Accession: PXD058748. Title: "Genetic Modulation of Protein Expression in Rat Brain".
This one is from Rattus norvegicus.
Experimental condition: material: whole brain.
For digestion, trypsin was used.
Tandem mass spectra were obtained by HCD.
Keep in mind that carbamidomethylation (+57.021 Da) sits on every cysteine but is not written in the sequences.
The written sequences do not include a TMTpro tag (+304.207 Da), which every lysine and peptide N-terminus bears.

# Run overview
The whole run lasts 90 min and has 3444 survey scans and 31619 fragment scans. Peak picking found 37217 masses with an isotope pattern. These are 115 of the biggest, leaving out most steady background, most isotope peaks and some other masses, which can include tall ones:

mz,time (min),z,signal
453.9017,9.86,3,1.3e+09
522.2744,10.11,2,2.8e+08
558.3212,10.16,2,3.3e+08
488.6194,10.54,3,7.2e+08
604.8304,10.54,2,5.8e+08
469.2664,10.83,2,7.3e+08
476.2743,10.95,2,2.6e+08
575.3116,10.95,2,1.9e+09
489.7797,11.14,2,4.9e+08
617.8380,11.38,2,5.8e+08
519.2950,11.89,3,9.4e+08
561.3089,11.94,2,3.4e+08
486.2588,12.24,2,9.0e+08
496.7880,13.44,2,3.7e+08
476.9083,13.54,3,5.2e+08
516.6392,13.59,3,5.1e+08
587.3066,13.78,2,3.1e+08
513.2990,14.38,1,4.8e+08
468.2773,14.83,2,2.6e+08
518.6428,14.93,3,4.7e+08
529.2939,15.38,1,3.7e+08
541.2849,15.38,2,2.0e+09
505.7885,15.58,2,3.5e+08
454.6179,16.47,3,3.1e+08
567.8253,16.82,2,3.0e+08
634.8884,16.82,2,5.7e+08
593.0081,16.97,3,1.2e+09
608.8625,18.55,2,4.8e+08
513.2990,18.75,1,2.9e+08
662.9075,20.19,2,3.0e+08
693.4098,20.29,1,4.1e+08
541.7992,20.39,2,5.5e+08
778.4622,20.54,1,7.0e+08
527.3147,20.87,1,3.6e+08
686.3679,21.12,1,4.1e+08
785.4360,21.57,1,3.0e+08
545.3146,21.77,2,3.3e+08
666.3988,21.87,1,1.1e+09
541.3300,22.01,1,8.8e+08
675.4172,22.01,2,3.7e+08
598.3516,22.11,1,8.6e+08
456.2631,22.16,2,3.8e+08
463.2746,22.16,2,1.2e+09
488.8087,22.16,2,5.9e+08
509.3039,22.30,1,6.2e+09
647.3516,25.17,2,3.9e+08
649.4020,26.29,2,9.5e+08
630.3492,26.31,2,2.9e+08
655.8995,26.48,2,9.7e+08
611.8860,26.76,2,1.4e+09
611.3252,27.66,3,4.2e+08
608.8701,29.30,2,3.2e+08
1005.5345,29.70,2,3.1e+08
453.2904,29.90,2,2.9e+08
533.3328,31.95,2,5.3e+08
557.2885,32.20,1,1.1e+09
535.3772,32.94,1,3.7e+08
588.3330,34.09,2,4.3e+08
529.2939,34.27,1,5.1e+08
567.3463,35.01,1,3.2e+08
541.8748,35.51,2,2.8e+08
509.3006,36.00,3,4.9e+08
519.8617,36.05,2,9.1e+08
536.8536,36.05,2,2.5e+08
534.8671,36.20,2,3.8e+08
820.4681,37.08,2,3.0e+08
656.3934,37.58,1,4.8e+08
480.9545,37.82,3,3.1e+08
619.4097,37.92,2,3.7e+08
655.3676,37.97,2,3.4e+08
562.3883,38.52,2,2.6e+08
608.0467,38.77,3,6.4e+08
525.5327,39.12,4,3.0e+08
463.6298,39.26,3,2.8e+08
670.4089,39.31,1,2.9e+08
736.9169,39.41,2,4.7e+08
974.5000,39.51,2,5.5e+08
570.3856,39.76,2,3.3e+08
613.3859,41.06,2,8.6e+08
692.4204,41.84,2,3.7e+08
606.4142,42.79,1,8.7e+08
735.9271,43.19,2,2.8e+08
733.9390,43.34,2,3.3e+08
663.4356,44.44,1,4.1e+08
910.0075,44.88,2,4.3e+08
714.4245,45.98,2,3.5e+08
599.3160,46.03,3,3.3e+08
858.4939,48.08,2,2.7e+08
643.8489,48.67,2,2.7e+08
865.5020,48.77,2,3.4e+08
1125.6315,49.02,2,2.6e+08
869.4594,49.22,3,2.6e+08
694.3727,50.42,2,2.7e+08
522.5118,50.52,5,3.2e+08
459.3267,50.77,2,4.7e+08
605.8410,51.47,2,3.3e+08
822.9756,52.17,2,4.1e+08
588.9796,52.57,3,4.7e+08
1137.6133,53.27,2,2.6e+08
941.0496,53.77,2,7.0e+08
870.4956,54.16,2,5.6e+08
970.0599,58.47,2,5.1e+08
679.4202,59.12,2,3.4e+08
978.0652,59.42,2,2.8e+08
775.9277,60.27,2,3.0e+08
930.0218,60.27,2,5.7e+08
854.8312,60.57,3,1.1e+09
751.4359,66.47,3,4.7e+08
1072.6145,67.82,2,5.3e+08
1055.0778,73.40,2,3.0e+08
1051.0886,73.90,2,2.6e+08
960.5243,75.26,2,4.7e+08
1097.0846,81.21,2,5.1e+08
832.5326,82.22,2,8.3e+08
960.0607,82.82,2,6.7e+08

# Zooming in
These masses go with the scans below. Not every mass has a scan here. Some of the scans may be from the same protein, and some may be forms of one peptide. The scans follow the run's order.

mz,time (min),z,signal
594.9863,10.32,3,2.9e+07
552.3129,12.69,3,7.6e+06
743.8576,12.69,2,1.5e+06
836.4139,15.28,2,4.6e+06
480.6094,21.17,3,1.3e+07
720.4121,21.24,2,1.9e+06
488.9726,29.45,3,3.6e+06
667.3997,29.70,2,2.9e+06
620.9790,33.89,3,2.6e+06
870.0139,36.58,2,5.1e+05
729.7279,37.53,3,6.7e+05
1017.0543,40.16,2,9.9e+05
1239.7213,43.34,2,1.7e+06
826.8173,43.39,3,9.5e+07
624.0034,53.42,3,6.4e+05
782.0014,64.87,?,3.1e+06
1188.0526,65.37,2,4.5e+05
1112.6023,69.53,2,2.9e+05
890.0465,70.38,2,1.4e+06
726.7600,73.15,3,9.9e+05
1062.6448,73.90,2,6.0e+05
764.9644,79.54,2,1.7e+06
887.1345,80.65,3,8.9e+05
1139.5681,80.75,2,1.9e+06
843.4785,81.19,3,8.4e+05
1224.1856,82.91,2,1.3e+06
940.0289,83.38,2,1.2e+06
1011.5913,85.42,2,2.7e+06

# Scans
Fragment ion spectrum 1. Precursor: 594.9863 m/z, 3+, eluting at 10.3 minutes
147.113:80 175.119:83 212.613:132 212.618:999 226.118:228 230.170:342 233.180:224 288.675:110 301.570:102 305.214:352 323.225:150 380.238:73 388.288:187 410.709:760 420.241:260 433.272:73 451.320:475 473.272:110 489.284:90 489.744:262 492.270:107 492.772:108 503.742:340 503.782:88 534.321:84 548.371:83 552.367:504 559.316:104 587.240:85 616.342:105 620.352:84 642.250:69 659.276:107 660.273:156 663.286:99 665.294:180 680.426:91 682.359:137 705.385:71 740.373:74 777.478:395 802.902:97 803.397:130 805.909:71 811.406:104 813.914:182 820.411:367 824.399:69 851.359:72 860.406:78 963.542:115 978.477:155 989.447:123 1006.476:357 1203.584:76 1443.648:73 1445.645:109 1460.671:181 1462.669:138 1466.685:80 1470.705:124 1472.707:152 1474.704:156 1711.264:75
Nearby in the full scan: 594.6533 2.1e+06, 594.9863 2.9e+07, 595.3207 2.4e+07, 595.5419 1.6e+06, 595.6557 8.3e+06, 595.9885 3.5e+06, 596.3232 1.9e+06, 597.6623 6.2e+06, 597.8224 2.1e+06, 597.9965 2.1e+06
Peak annotations:
y1 451.32
y2 552.37
y3 680.43
y4 777.48
y6 963.54
y9²⁺ 682.36
b1 420.24
b2²⁺ 288.68
b3 705.39
b4 820.41
b4²⁺ 410.71
b6 1006.48
b6²⁺ 503.74
y4-H2O²⁺ 380.24
y6-H2O²⁺ 473.27
b2-NH3 559.32
b5-NH3 860.41
b6-NH3 989.45
a6 978.48
internal PQ 226.12
intact tag 305.21
Assignment: DREDGEPQTK
P(correct): 99%
Also possible: nothing close
Source protein: Coiled-coil domain containing 12 (Predicted), isoform CRA_a (Ccdc12, A6I3G1)

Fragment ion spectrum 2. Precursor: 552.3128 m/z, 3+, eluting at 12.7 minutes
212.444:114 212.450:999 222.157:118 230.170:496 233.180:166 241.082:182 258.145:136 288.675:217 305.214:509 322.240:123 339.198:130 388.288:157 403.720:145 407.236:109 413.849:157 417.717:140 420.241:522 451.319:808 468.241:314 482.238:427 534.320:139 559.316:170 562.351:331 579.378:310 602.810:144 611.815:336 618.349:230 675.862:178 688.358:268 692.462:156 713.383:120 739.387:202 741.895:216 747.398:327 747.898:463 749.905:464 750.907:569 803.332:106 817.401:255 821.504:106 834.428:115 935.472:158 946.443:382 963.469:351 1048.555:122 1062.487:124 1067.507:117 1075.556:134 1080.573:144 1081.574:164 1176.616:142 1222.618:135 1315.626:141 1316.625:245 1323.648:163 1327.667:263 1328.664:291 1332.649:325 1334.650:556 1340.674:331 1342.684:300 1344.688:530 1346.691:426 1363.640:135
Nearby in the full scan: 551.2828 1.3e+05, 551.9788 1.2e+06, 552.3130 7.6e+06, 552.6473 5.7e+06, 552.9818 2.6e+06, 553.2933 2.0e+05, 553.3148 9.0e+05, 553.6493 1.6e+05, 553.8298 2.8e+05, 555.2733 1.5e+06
Peak annotations:
y1 451.32
y2 579.38
y3 692.46
y4 821.50
y7²⁺ 618.35
b1 420.24
b2²⁺ 288.68
b4 834.43
b4²⁺ 417.72
b5 963.47
b5²⁺ 482.24
b7²⁺ 602.81
y2-NH3 562.35
b2-NH3 559.32
b3-NH3 688.36
b4-NH3 817.40
b5-NH3 946.44
a5 935.47
intact tag 305.21
Assignment: DREEEIQK
P(correct): 99%
Also possible: nothing close
Source protein: Golgin subfamily A member 5 (Golga5, G3V6Z7)

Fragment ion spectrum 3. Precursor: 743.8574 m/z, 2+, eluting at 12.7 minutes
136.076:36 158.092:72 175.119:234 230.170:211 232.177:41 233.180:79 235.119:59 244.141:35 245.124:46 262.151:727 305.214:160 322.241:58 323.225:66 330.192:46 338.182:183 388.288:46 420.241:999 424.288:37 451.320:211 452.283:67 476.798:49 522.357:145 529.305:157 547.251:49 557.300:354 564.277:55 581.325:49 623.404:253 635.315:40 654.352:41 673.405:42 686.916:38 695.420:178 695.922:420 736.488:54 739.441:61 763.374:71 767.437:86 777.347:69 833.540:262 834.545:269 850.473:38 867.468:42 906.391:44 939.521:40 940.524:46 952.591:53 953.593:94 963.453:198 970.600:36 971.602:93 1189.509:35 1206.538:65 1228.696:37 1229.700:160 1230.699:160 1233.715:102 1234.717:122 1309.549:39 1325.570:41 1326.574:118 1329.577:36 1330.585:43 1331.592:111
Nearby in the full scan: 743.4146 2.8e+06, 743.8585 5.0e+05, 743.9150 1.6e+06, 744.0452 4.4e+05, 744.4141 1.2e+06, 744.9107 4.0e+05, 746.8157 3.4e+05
Peak annotations:
y1 175.12
y2 262.15
y7 777.35
y8 906.39
b1 452.28
b2 581.33
y1-NH3 158.09
y2-H2O 244.14
y2-NH3 245.12
a1 424.29
intact tag 305.21
Assignment: FEENGTQDSR
P(correct): 99%
Also possible: nothing close
Source protein: Guanylate cyclase soluble subunit beta-1 (Gucy1b1, P20595)

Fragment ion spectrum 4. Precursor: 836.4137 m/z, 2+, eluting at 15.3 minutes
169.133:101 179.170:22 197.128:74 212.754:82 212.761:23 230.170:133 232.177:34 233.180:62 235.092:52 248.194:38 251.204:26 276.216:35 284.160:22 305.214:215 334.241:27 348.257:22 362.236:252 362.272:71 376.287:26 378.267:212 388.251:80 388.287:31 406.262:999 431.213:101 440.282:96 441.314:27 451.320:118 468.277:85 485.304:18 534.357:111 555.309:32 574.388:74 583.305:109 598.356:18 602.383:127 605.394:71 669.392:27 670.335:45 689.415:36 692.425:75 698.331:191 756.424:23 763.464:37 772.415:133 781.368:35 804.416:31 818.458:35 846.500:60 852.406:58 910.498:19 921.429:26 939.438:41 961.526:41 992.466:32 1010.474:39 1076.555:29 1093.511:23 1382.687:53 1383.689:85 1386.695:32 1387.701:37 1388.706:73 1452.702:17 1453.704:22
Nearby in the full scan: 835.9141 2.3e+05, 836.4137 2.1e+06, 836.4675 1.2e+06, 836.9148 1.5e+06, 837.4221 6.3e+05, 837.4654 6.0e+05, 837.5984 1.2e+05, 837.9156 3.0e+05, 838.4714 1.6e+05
Peak annotations:
y1 451.32
y2 598.36
y3 669.39
y4 756.42
b1 468.28
b2 583.31
b3 698.33
y2-CH4SO 534.36
y3-CH4SO 605.39
y4-CH4SO 692.43
y5-CH4SO 763.46
y6-CH4SO 910.50
b4-CH4SO 781.37
b5-CH4SO 852.41
b6-CH4SO 939.44
b7-CH4SO 1010.47
a1 440.28
a2 555.31
a3 670.34
precursor-CH4SO²⁺ 804.42
intact tag 305.21
Assignment: YDDM(+15.99)ASAM(+15.99)K
P(correct): 90%
Also possible: nothing close
Source protein: 14-3-3 protein eta (Ywhah, P68511)

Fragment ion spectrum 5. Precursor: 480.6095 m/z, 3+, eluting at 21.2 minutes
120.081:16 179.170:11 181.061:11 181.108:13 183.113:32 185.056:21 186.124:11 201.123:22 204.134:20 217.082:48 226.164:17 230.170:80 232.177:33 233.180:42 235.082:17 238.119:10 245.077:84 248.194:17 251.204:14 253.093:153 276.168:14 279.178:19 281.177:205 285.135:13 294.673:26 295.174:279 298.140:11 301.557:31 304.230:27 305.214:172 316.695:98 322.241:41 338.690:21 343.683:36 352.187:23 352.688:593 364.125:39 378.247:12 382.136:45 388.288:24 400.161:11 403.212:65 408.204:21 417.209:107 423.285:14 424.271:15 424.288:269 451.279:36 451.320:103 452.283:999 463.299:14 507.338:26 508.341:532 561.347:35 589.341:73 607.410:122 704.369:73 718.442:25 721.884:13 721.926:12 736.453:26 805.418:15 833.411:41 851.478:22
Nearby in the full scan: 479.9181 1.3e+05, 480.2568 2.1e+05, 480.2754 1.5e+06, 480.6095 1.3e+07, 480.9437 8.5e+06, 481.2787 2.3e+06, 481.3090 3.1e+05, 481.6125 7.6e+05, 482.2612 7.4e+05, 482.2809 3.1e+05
Peak annotations:
y1 451.32
y1²⁺ 226.16
y2 508.34
y3 607.41
y4 736.45
y5 851.48
b1 452.28
b2 589.34
b2²⁺ 295.17
b3 704.37
b3²⁺ 352.69
b4 833.41
b4²⁺ 417.21
y4-H2O 718.44
b3-H2O²⁺ 343.68
b4-H2O²⁺ 408.20
a1 424.29
a2 561.35
a4 805.42
internal DE-CO 217.08
internal DE 245.08
internal HD 253.09
internal HDE-H2O 364.13
internal HDE 382.14
F immonium 120.08
intact tag 305.21
Assignment: FHDEVGK
P(correct): 99%
Also possible: nothing close
Source protein: Golgi associated, gamma adaptin ear containing, ARF binding protein 1 (Gga1, A0A8I6GLY6)

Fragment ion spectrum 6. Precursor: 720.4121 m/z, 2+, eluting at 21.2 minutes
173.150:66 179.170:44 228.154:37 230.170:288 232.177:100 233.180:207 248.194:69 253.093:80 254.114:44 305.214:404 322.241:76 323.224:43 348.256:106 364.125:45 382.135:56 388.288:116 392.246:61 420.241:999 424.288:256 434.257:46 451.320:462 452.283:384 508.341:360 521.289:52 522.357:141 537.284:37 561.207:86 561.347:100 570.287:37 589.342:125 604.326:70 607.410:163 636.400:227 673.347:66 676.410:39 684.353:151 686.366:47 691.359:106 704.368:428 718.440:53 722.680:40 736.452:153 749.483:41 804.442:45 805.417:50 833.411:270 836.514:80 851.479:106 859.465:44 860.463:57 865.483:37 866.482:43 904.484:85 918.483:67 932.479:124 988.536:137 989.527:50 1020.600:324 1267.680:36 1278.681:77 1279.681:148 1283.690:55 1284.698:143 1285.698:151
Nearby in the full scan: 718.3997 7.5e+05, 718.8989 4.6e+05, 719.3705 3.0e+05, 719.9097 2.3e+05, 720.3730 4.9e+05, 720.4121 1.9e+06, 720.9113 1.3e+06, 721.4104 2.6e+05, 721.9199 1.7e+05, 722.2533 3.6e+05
Same neutral mass as scan 5, in a different charge state and at about the same time. The peaks in common include scan 5's b2, b3, b4, y1, y2, y3, y4 and y5.
Peak annotations:
y1 451.32
y2 508.34
y3 607.41
y4 736.45
y5 851.48
y6 988.54
b1 452.28
b2 589.34
b3 704.37
b4 833.41
b5 932.48
y4-H2O 718.44
a1 424.29
a2 561.35
a4 805.42
a5 904.48
internal HDE-H2O 364.13
internal HDE 382.14
intact tag 305.21
Assignment: FHDEVGK
P(correct): 99%
Also possible: nothing close
Source protein: Golgi associated, gamma adaptin ear containing, ARF binding protein 1 (Gga1, A0A8I6GLY6)

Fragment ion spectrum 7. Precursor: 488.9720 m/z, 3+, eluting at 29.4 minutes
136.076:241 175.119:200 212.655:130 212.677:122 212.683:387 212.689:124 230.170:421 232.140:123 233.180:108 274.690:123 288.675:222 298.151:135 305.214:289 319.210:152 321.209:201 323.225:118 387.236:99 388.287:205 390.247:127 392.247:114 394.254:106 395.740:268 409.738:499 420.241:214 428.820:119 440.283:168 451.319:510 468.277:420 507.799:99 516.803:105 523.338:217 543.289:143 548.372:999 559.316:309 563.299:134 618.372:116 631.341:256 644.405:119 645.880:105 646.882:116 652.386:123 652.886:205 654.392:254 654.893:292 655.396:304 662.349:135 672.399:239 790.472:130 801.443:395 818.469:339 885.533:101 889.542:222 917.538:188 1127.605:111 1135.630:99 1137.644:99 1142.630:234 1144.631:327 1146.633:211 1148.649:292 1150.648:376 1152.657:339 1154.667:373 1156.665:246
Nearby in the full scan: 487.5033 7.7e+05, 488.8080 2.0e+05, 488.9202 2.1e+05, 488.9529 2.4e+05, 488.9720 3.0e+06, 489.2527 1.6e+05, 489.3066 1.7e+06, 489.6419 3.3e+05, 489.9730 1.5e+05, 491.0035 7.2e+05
Peak annotations:
y1 451.32
y2 548.37
y2²⁺ 274.69
y6²⁺ 523.34
b1 420.24
b2²⁺ 288.68
b4 818.47
b4²⁺ 409.74
b5 917.54
b6²⁺ 507.80
b2-NH3 559.32
b3-NH3 672.40
b4-NH3 801.44
a1 392.25
a4 790.47
a5 889.54
intact tag 305.21
Assignment: DRLEVPK
P(correct): 95%
Also possible: nothing close
Source protein: MTCL family member 3 (Mtcl3, A0ABK0L8H3)

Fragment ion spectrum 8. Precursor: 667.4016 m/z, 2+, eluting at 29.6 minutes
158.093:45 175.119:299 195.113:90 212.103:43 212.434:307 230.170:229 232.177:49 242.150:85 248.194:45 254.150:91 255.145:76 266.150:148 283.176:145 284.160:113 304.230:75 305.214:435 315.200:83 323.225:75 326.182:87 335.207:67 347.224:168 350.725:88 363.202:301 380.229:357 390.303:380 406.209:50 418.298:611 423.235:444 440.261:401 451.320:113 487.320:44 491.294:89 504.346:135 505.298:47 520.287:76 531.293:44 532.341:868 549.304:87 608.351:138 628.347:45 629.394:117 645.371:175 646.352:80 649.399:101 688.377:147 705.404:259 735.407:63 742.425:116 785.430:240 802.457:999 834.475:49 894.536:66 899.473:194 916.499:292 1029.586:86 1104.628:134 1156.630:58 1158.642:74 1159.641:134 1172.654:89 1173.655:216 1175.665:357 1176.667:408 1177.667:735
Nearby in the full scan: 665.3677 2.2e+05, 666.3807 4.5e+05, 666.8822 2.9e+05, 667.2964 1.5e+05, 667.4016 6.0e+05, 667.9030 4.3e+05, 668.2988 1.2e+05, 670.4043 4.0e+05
Peak annotations:
y1 175.12
y4 440.26
y6 608.35
y7 705.40
y8 802.46
y9 916.50
b1 418.30
b2 532.34
b3 629.39
b6 894.54
y1-NH3 158.09
y3-NH3 326.18
y4-NH3 423.24
y7-NH3 688.38
y8-NH3 785.43
y9-NH3 899.47
a1 390.30
a2 504.35
internal PP 195.11
internal NP 212.10
internal PPA 266.15
internal PPPA 363.20
internal NPPP 406.21
internal PPAPPA 531.29
intact tag 305.21
Assignment: LNPPPAPPAR
P(correct): 99%
Also possible: nothing close
Source protein: WAS/WASL-interacting protein family member 3 (Wipf3, Q9Z0G8)

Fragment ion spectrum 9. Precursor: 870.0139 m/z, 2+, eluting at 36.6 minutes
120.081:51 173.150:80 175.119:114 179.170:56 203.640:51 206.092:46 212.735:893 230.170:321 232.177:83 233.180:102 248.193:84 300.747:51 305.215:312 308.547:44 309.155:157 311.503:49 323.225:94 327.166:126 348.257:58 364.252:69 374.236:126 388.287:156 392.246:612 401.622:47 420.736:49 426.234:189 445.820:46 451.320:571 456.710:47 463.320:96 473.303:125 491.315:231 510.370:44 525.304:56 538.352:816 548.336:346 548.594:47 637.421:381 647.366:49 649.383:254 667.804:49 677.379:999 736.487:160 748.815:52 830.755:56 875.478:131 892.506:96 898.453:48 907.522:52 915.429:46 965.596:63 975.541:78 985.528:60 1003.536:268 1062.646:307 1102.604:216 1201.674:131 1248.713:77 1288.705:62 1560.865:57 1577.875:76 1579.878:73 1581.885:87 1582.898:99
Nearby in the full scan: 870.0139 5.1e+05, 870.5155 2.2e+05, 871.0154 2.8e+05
Peak annotations:
y1 451.32
y2 538.35
y3 637.42
y4 736.49
y6 965.60
y7 1062.65
y9 1248.71
b1 392.25
b2 491.32
b3 548.34
b4 677.38
b6 875.48
b7 1003.54
b8 1102.60
b9 1201.67
b10 1288.71
b2-H2O 473.30
b7-H2O 985.53
a1 364.25
a2 463.32
a4 649.38
a7 975.54
internal PTQ-H2O 309.16
internal PTQ 327.17
internal PTQV 426.23
internal PTQVV 525.30
intact tag 305.22
Assignment: SVGEPTQVVSK
P(correct): 99%
Also possible: nothing close
Source protein: Ral guanine nucleotide dissociation stimulator like 1 (Ralgdsl1, D3ZS31)

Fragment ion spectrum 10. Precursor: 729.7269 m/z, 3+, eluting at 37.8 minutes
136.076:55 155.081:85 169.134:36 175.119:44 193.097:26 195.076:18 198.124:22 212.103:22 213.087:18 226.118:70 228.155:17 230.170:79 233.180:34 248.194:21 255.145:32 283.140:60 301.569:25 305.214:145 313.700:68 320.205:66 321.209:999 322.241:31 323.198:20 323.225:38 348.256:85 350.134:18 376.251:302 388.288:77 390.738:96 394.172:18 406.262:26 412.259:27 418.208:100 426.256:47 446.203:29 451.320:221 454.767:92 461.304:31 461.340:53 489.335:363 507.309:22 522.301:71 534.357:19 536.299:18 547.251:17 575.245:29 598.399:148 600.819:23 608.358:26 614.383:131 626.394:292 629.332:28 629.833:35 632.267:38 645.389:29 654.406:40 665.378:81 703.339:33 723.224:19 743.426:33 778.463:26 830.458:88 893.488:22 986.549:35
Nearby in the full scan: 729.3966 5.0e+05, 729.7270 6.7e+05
Peak annotations:
y1 451.32
y2 614.38
y3 743.43
y4 830.46
y6 986.55
b1 376.25
b2 489.34
b3 626.39
b3²⁺ 313.70
b5²⁺ 390.74
b6²⁺ 426.26
b7²⁺ 454.77
b8²⁺ 536.30
b9²⁺ 600.82
b10²⁺ 629.33
a1 348.26
a2 461.34
a3 598.40
internal PG 155.08
internal PGA 226.12
internal PGAG 283.14
internal GYE 350.13
internal PGAGY 446.20
internal PGAGYE 575.25
Y immonium 136.08
intact tag 305.21
b10²⁺ isotope 629.83
Assignment: AIHPGAGYEGVSEYK isolated at M+1
P(correct): 90%
Also possible: nothing close

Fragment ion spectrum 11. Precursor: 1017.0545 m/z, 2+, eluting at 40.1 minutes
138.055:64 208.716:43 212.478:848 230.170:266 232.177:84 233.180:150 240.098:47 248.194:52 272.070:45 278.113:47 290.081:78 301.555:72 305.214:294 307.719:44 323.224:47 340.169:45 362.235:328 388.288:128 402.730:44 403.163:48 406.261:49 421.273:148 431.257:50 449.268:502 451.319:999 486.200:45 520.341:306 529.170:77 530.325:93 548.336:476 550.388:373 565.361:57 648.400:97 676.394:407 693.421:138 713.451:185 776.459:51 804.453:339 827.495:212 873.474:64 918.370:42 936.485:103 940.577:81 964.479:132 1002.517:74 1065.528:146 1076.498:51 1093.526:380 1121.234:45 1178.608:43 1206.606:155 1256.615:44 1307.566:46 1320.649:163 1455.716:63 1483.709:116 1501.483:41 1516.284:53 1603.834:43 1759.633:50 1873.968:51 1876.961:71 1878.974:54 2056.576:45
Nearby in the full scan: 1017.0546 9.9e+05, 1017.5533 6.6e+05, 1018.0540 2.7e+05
Peak annotations:
y1 451.32
y2 550.39
y3 713.45
y4 827.50
y5 940.58
b1 362.24
b2 449.27
b3 548.34
b4 676.39
b5 804.45
b6 964.48
b7 1093.53
b8 1206.61
b9 1320.65
b10 1483.71
b2-H2O 431.26
b3-H2O 530.33
b7-NH3 1076.50
a2 421.27
a3 520.34
a4 648.40
a5 776.46
a6 936.49
a7 1065.53
a8 1178.61
a10 1455.72
internal CE-H2O 272.07
internal NY 278.11
internal CE 290.08
internal CEI 403.16
intact tag 305.21
Assignment: GSVQQCEINYVK
P(correct): 99%
Also possible: nothing close
Source protein: Protein FRG1 (Frg1-ps1, A0A8I6AIP8)

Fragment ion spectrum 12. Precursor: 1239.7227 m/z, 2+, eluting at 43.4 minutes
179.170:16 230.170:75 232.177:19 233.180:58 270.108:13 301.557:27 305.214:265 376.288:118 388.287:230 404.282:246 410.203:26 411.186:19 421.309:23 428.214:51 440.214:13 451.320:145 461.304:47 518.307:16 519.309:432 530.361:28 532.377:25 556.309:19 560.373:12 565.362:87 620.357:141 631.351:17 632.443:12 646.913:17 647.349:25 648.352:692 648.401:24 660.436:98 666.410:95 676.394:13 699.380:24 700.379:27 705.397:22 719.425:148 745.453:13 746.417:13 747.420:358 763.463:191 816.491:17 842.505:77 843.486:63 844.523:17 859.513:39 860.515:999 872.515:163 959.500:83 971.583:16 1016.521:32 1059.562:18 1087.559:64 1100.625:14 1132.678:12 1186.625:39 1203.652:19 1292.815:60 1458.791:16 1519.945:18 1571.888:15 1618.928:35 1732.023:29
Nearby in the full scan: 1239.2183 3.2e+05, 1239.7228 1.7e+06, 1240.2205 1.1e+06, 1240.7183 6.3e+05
Peak annotations:
y1 451.32
y2 565.36
y3 666.41
y4 763.46
y5 860.52
y6 1292.82
y9 1519.95
y11 1732.02
b1 404.28
b2 519.31
b3 648.35
b4 747.42
b6 959.50
b7 1016.52
b8 1087.56
b9 1186.63
b10 1618.93
y3-H2O 648.40
y4-H2O 745.45
y5-H2O 842.51
y5-NH3 843.49
a1 376.29
a3 620.36
a4 719.43
a8 1059.56
internal PDG 270.11
internal PPTN 410.20
internal PDGAV 440.21
internal KP 530.36
internal VK 532.38
internal GAVK 660.44
internal PDGAVK 872.52
intact tag 305.21
Assignment: VDEVPDGAVKPPTNK
P(correct): 99%
Also possible: nothing close
Source protein: PC4 and SFRS1-interacting protein (Psip1, Q812D1)

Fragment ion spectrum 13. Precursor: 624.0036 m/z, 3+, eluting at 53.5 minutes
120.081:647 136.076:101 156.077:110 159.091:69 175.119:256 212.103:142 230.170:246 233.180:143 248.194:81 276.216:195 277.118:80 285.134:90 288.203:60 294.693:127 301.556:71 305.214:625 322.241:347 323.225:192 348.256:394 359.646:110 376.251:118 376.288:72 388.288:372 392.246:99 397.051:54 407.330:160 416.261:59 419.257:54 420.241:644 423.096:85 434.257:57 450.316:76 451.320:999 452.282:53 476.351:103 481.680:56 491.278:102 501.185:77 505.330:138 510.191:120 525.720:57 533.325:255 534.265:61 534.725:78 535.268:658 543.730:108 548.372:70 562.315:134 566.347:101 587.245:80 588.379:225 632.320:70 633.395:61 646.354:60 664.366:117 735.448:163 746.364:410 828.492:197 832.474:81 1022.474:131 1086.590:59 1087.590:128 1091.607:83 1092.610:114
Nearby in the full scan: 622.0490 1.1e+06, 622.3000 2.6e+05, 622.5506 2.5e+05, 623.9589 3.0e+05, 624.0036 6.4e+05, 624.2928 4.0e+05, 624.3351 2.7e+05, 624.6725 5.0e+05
Peak annotations:
y1 451.32
y2 588.38
y2²⁺ 294.69
y3 735.45
b1 420.24
b2 535.27
b3 632.32
b4 746.36
b6 1022.47
a1 392.25
F immonium 120.08
intact tag 305.21
Assignment: DDPNFEIFHK
P(correct): 99%
Also possible: nothing close
Source protein: Collagen alpha-1(XXVIII) chain (Col28a1, D3ZN64)

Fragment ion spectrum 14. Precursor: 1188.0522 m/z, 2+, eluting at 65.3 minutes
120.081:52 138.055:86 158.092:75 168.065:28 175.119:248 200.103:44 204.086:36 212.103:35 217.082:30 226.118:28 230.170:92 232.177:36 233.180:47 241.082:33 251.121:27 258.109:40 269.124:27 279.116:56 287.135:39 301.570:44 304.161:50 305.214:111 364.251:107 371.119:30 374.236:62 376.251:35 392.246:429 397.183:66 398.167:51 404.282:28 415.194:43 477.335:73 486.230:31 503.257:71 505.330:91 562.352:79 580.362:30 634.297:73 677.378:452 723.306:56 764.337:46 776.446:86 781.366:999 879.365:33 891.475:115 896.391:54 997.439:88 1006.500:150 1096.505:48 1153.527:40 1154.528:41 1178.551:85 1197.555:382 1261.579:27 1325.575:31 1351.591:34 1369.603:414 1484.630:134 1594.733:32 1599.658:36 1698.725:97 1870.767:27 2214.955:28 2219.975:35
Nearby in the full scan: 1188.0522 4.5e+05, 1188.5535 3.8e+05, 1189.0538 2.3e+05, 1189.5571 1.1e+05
Peak annotations:
y1 175.12
y2 304.16
y4 503.26
y5 634.30
y6 781.37
y7 896.39
y8 997.44
y9 1096.51
y10 1197.56
y12 1369.60
y13 1484.63
y14 1599.66
y15 1698.73
y17 1870.77
b1 392.25
b2 505.33
b3 562.35
b4 677.38
b5 776.45
b6 891.48
b7 1006.50
b9 1178.55
b13 1594.73
y1-NH3 158.09
y2-NH3 287.14
y3-NH3 415.19
y4-NH3 486.23
y6-NH3 764.34
y7-NH3 879.37
y12-H2O 1351.59
b10-H2O 1261.58
a1 364.25
a2 477.34
internal AQ 200.10
internal DT 217.08
internal FM-CO 251.12
internal QE 258.11
internal FM 279.12
F immonium 120.08
intact tag 305.21
Assignment: SLGDVDDGDTVTDFMAQER
P(correct): 99%
Also possible: nothing close
Source protein: Ribosome-releasing factor 2, mitochondrial (Gfm2, Q5BJP6)

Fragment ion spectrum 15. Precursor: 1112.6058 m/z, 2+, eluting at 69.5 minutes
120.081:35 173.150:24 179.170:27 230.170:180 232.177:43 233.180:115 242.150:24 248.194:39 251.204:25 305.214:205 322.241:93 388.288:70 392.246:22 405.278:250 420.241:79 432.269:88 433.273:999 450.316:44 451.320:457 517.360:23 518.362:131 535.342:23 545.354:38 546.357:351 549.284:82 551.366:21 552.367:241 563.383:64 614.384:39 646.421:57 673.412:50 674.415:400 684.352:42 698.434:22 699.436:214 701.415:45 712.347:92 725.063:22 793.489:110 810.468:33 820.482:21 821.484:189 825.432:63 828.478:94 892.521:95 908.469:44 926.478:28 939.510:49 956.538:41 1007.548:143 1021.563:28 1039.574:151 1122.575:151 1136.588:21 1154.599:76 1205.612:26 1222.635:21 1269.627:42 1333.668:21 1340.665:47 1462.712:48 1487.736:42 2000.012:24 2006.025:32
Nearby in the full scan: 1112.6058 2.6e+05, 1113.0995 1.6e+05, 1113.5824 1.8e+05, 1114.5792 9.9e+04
Peak annotations:
y1 451.32
y2 614.38
y3 701.42
b1 420.24
b2 549.28
b3 712.35
b4 825.43
b5 926.48
b5-H2O 908.47
a1 392.25
a3 684.35
intact tag 305.21
Assignment: DEYITIENLGASYK
P(correct): 99%
Also possible: nothing close
Source protein: RING-type E3 ubiquitin transferase (Dzip3, D4A1V8)

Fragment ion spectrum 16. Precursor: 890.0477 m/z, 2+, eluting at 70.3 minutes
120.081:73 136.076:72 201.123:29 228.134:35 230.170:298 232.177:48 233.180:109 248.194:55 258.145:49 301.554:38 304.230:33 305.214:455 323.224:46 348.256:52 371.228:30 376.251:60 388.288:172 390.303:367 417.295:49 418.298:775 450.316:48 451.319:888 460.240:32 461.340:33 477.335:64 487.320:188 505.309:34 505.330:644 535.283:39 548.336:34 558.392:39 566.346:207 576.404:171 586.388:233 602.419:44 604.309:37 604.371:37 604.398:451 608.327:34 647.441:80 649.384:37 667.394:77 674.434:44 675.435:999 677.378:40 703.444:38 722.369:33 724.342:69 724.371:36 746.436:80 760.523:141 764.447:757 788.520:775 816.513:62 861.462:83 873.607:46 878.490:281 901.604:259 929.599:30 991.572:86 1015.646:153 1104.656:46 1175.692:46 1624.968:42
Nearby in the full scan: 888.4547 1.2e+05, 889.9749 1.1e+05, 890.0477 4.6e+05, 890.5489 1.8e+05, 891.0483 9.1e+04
Peak annotations:
y1 451.32
y2 566.35
y3 667.39
y4 764.45
y5 878.49
y6 991.57
y7 1104.66
y8 1175.69
b1 418.30
b2 505.33
b3 604.40
b4 675.44
b5 788.52
b6 901.60
b7 1015.65
y2-H2O 548.34
y3-H2O 649.38
y4-H2O 746.44
y5-NH3 861.46
b2-H2O 487.32
b3-H2O 586.39
a1 390.30
a2 477.34
a3 576.40
a4 647.44
a5 760.52
a6 873.61
internal IN 228.13
internal SVA 258.15
internal SVAL 371.23
intact tag 305.21
Assignment: LSVALINPTDK
P(correct): 99%
Also possible: nothing close
Source protein: Protein 4.2 (Epb42, A6HPL9)

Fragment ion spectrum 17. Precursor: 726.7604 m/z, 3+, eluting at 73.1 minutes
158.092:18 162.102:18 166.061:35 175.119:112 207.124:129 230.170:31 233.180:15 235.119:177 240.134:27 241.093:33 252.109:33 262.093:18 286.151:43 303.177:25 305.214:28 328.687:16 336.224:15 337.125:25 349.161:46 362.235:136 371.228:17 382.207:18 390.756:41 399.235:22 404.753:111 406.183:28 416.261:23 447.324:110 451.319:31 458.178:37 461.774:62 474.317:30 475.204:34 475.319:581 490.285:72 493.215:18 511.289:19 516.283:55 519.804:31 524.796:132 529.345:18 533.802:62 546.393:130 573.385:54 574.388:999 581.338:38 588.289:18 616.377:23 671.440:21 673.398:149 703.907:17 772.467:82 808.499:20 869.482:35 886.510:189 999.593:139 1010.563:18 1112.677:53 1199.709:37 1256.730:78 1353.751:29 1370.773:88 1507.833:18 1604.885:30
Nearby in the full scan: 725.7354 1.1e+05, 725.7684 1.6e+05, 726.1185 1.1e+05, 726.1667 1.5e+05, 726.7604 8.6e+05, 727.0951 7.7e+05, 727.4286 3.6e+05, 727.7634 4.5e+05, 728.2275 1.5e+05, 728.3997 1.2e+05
Peak annotations:
y1 175.12
y2 303.18
y3 416.26
y4 529.35
y5 616.38
y6 673.40
y7 772.47
y8 886.51
y9 999.59
y10 1112.68
y11 1199.71
y12 1256.73
y13 1370.77
y14 1507.83
y15 1604.89
b1 362.24
b2 475.32
b3 574.39
b4 671.44
b5 808.50
b5²⁺ 404.75
b6²⁺ 461.77
b7²⁺ 490.29
b8²⁺ 533.80
b11²⁺ 703.91
y1-NH3 158.09
y2-NH3 286.15
y3-NH3 399.24
y6-NH3²⁺ 328.69
y8-NH3 869.48
y13-NH3 1353.75
b8-H2O²⁺ 524.80
b9-H2O²⁺ 581.34
a2 447.32
a3 546.39
internal PH-CO 207.12
internal PH 235.12
internal HN 252.11
internal PHN 349.16
internal GSLI 371.23
internal PHNG 406.18
internal PHNGS 493.22
intact tag 305.21
Assignment: GLVPHNGSLINVGSLLQR
P(correct): 99%
Also possible: nothing close
Source protein: Cell cycle and apoptosis regulator 2 (Ccar2, F1LM55)

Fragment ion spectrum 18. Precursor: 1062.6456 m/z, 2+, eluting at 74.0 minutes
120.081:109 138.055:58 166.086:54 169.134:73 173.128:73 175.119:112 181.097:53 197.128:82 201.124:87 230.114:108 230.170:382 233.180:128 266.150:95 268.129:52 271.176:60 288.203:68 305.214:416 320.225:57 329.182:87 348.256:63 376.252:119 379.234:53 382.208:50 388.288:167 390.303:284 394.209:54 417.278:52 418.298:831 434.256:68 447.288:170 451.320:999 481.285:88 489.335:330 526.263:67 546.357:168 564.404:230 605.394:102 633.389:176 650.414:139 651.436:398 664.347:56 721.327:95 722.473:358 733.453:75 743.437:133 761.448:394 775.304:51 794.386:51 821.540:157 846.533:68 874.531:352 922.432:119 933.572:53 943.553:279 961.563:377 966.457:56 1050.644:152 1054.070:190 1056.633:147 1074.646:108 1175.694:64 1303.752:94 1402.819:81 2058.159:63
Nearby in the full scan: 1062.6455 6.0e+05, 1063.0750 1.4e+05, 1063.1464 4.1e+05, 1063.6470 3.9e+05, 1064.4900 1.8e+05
Peak annotations:
y1 451.32
y2 564.40
y3 651.44
y4 722.47
y5 821.54
y7 1050.64
b1 418.30
b2 489.34
b3 546.36
b4 633.39
b5 761.45
b6 874.53
b7 961.56
b8 1074.65
b9 1175.69
b10 1303.75
b11 1402.82
b5-H2O 743.44
b7-H2O 943.55
b8-H2O 1056.63
a1 390.30
a4 605.39
a5 733.45
a6 846.53
a7 933.57
internal LS-CO 173.13
internal LS 201.12
internal TQ 230.11
internal SQL 329.18
intact tag 305.21
Assignment: LAGSQLSITQVASIK
P(correct): 99%
Also possible: nothing close
Source protein: RAS protein activator like 2 (Rasal2, A0A8I6ABU3)

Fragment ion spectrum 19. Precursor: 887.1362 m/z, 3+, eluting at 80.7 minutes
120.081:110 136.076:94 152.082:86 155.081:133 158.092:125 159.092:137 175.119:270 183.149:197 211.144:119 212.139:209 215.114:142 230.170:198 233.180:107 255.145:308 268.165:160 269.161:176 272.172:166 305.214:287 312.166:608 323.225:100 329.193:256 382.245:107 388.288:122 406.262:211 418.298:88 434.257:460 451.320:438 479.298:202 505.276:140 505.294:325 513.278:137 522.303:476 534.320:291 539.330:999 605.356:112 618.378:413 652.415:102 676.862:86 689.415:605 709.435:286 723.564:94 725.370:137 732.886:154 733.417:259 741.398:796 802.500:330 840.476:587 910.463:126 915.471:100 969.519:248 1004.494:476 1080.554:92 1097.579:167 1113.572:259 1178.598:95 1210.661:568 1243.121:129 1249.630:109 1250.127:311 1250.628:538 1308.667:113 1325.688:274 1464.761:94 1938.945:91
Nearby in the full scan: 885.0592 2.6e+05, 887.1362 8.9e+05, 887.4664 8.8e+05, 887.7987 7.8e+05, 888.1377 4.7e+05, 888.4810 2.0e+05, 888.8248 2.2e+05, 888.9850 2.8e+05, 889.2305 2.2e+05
Peak annotations:
y1 175.12
y2 272.17
y3 329.19
y5 539.33
y6 652.42
y7 709.44
y8 840.48
y9 969.52
y10 1097.58
y11 1210.66
y12 1325.69
y13²⁺ 741.40
y20²⁺ 1113.57
b1 434.26
b2 505.29
b3 618.38
b4 689.42
b5 802.50
b8 1178.60
b10²⁺ 725.37
b13²⁺ 910.46
b15²⁺ 1004.49
y1-NH3 158.09
y2-NH3 255.15
y3-NH3 312.17
y5-NH3 522.30
y10-NH3 1080.55
y12-NH3 1308.67
y13-NH3 1464.76
y13-NH3²⁺ 732.89
a1 406.26
internal GP 155.08
internal IP-CO 183.15
internal IP 211.14
internal GIP 268.17
internal RDLQ 513.28
intact tag 305.21
Assignment: EALALCTDRDLQEMGIPLGPR
P(correct): 99%
Also possible: nothing close
Source protein: DDHD domain containing 2 (Ddhd2, D3ZJ91)

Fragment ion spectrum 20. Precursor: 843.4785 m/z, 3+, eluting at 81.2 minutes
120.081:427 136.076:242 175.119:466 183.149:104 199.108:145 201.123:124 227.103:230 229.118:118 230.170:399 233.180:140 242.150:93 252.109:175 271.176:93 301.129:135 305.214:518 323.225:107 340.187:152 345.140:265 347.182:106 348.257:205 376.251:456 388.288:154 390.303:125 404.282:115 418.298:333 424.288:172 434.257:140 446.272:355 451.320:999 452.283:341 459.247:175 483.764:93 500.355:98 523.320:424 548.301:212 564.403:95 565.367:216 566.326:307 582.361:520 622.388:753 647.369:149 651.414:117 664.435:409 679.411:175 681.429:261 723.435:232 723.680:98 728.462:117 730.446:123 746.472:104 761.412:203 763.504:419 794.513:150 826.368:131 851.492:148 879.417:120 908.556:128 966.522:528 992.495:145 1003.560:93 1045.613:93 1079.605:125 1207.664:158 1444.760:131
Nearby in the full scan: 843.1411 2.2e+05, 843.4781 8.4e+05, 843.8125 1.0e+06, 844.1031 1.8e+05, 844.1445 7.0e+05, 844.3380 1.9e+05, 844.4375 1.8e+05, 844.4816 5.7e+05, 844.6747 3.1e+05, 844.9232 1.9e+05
Peak annotations:
y1 451.32
y2 582.36
y3 681.43
y4 794.51
y5 908.56
y6 1045.61
y14²⁺ 1003.56
b1 376.25
b2 523.32
b3 622.39
b4 723.44
b5 851.49
b6 966.52
b7 1079.61
b8 1207.66
y5-NH3²⁺ 446.27
a1 348.26
internal VT 201.12
internal DI 229.12
internal IQ 242.15
internal HN 252.11
internal YH 301.13
internal TQD 345.14
F immonium 120.08
Y immonium 136.08
intact tag 305.21
Assignment: AFVTQDIQLYHNLVMK
P(correct): 99%
Also possible: nothing close
Source protein: Selenoprotein M (Selenom, A0A0G2JZZ4)

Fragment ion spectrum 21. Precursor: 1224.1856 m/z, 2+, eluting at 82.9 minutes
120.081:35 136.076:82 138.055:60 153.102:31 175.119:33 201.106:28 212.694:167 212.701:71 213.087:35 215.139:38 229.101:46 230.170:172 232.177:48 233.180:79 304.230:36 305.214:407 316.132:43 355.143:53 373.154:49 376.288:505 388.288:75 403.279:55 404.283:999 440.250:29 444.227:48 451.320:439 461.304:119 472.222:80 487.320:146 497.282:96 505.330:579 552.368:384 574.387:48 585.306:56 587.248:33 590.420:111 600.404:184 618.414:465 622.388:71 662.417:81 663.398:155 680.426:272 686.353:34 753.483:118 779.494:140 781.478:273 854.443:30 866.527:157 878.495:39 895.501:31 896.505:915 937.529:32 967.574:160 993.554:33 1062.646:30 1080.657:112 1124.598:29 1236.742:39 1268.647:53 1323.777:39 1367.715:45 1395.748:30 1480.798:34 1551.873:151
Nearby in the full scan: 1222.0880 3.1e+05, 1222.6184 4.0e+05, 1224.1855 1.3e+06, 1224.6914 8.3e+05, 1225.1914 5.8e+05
Peak annotations:
y1 451.32
y2 552.37
y3 680.43
y4 779.49
y5 866.53
y6 967.57
y7 1080.66
y9 1236.74
y10 1323.78
y12 1551.87
b1 404.28
b2 505.33
b3 618.41
b4 781.48
b5 896.51
b6 993.55
b7 1124.60
b9 1268.65
b10 1367.72
b11 1480.80
y3-H2O 662.42
y3-NH3 663.40
y7-H2O 1062.65
b2-H2O 487.32
b3-H2O 600.40
b5-H2O 878.50
a1 376.29
a3 590.42
a4 753.48
internal PM-CO 201.11
internal DP 213.09
internal TL 215.14
internal PM 229.10
internal PMS 316.13
internal PMSG 373.15
internal PMSGV 472.22
internal PMSGVL 585.31
Y immonium 136.08
intact tag 305.21
Assignment: VTLYDPMSGVLTSVQTK
P(correct): 99%
Also possible: nothing close
Source protein: E3 ubiquitin-protein ligase NEDD4 (Nedd4, Q62940)

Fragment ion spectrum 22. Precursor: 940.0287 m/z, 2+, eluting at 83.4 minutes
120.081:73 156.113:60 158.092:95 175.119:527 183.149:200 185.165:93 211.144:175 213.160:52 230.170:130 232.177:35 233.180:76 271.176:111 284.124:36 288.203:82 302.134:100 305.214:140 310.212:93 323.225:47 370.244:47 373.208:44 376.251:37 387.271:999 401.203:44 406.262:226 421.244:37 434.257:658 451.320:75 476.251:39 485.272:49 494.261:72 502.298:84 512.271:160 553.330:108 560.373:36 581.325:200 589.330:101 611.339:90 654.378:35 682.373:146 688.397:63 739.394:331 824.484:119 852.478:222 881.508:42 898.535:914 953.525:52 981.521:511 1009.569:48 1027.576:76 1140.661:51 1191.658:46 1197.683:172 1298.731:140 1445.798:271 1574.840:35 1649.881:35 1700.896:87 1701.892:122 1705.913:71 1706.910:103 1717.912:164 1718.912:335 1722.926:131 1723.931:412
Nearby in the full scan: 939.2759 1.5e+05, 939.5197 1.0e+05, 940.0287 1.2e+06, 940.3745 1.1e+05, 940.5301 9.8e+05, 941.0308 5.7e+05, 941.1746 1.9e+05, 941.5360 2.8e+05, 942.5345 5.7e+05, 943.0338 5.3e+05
Peak annotations:
y1 175.12
y2 288.20
y3 387.27
y4 502.30
y5 589.33
y6 688.40
y8 898.54
y9 1027.58
y10 1140.66
y11 1197.68
y12 1298.73
y13 1445.80
b1 434.26
b2 581.33
b3 682.37
b4 739.39
b5 852.48
b6 981.52
b8 1191.66
y1-NH3 158.09
y2-NH3 271.18
y3-NH3 370.24
y4-NH3 485.27
y8-NH3 881.51
y9-H2O 1009.57
a1 406.26
a2 553.33
a3 654.38
a5 824.48
a6 953.53
internal PI-CO 183.15
internal IV-CO 185.17
internal PI 211.14
internal IV 213.16
internal VSD-H2O 284.12
internal VSD 302.13
internal PIV 310.21
internal TGLE 401.20
internal PIVSD 512.27
internal PIVSDV 611.34
F immonium 120.08
intact tag 305.21
Assignment: EFTGLEPIVSDVIR
P(correct): 99%
Also possible: nothing close
Source protein: Cochlin (Coch, A0ABK0LJ20)

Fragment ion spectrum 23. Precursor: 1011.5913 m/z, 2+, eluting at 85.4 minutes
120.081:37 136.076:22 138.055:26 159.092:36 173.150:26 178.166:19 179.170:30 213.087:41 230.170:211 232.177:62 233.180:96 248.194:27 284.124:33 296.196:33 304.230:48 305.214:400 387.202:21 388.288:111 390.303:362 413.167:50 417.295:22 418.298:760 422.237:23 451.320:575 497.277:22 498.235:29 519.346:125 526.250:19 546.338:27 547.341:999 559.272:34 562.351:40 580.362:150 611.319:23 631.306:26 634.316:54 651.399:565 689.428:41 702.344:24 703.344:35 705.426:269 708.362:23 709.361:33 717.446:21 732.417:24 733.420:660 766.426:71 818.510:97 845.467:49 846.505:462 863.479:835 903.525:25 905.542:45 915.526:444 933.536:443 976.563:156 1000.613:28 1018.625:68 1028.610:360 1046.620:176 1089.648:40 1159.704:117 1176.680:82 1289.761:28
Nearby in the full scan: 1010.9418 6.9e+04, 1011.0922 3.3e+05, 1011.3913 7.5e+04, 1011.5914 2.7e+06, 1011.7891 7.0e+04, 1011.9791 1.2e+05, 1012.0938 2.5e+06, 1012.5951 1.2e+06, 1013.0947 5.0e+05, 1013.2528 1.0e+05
Peak annotations:
y1 451.32
y2 580.36
y3 651.40
y4 766.43
y5 863.48
y6 976.56
y7 1089.65
y8 1176.68
y9 1289.76
b1 418.30
b2 547.34
b3 733.42
b4 846.51
b5 933.54
b6 1046.62
b7 1159.70
y2-H2O 562.35
y5-H2O 845.47
b5-H2O 915.53
b6-H2O 1028.61
a1 390.30
a2 519.35
a3 705.43
a4 818.51
a5 905.54
a6 1018.63
internal PD 213.09
internal PDA 284.12
internal WLS 387.20
internal PDAE 413.17
W immonium 159.09
intact tag 305.21
Assignment: LEWLSLLPDAEK
P(correct): 99%
Also possible: nothing close
Source protein: Extended synaptotagmin-1 (Esyt1, Q9Z1X1)

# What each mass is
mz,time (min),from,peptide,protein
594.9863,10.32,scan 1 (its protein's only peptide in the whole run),DREDGEPQTK,Ccdc12 (rests on one peptide)
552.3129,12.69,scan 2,DREEEIQK,Golga5
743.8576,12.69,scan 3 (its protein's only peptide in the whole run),FEENGTQDSR,Gucy1b1 (rests on one peptide)
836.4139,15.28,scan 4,YDDM(+15.99)ASAM(+15.99)K,Ywhah
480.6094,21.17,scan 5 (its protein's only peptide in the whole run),FHDEVGK,Gga1 (rests on one peptide)
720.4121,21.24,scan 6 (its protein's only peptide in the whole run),FHDEVGK,Gga1 (rests on one peptide)
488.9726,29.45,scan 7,DRLEVPK,Mtcl3
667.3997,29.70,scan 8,LNPPPAPPAR,Wipf3
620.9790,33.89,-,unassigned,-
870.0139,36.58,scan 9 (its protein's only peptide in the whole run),SVGEPTQVVSK,Ralgdsl1 (rests on one peptide)
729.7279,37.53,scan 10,AIHPGAGYEGVSEYK isolated at M+1,-
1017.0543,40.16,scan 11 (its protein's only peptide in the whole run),GSVQQCEINYVK,Frg1-ps1 (rests on one peptide)
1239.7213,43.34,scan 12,VDEVPDGAVKPPTNK,Psip1
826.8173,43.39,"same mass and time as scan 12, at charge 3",VDEVPDGAVKPPTNK,Psip1
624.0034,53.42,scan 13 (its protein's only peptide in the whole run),DDPNFEIFHK,Col28a1 (rests on one peptide)
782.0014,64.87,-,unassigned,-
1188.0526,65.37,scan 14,SLGDVDDGDTVTDFMAQER,Gfm2
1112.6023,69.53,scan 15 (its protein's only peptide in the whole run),DEYITIENLGASYK,Dzip3 (rests on one peptide)
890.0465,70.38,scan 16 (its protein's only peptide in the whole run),LSVALINPTDK,Epb42 (rests on one peptide)
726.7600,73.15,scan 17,GLVPHNGSLINVGSLLQR,Ccar2
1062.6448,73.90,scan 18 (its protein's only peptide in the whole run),LAGSQLSITQVASIK,Rasal2 (rests on one peptide)
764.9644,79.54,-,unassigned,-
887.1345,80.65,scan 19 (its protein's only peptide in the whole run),EALALCTDRDLQEMGIPLGPR,Ddhd2 (rests on one peptide)
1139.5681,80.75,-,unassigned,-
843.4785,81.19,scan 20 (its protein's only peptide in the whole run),AFVTQDIQLYHNLVMK,Selenom (rests on one peptide)
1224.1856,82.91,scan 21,VTLYDPMSGVLTSVQTK,Nedd4
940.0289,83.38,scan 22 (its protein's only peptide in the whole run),EFTGLEPIVSDVIR,Coch (rests on one peptide)
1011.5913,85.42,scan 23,LEWLSLLPDAEK,Esyt1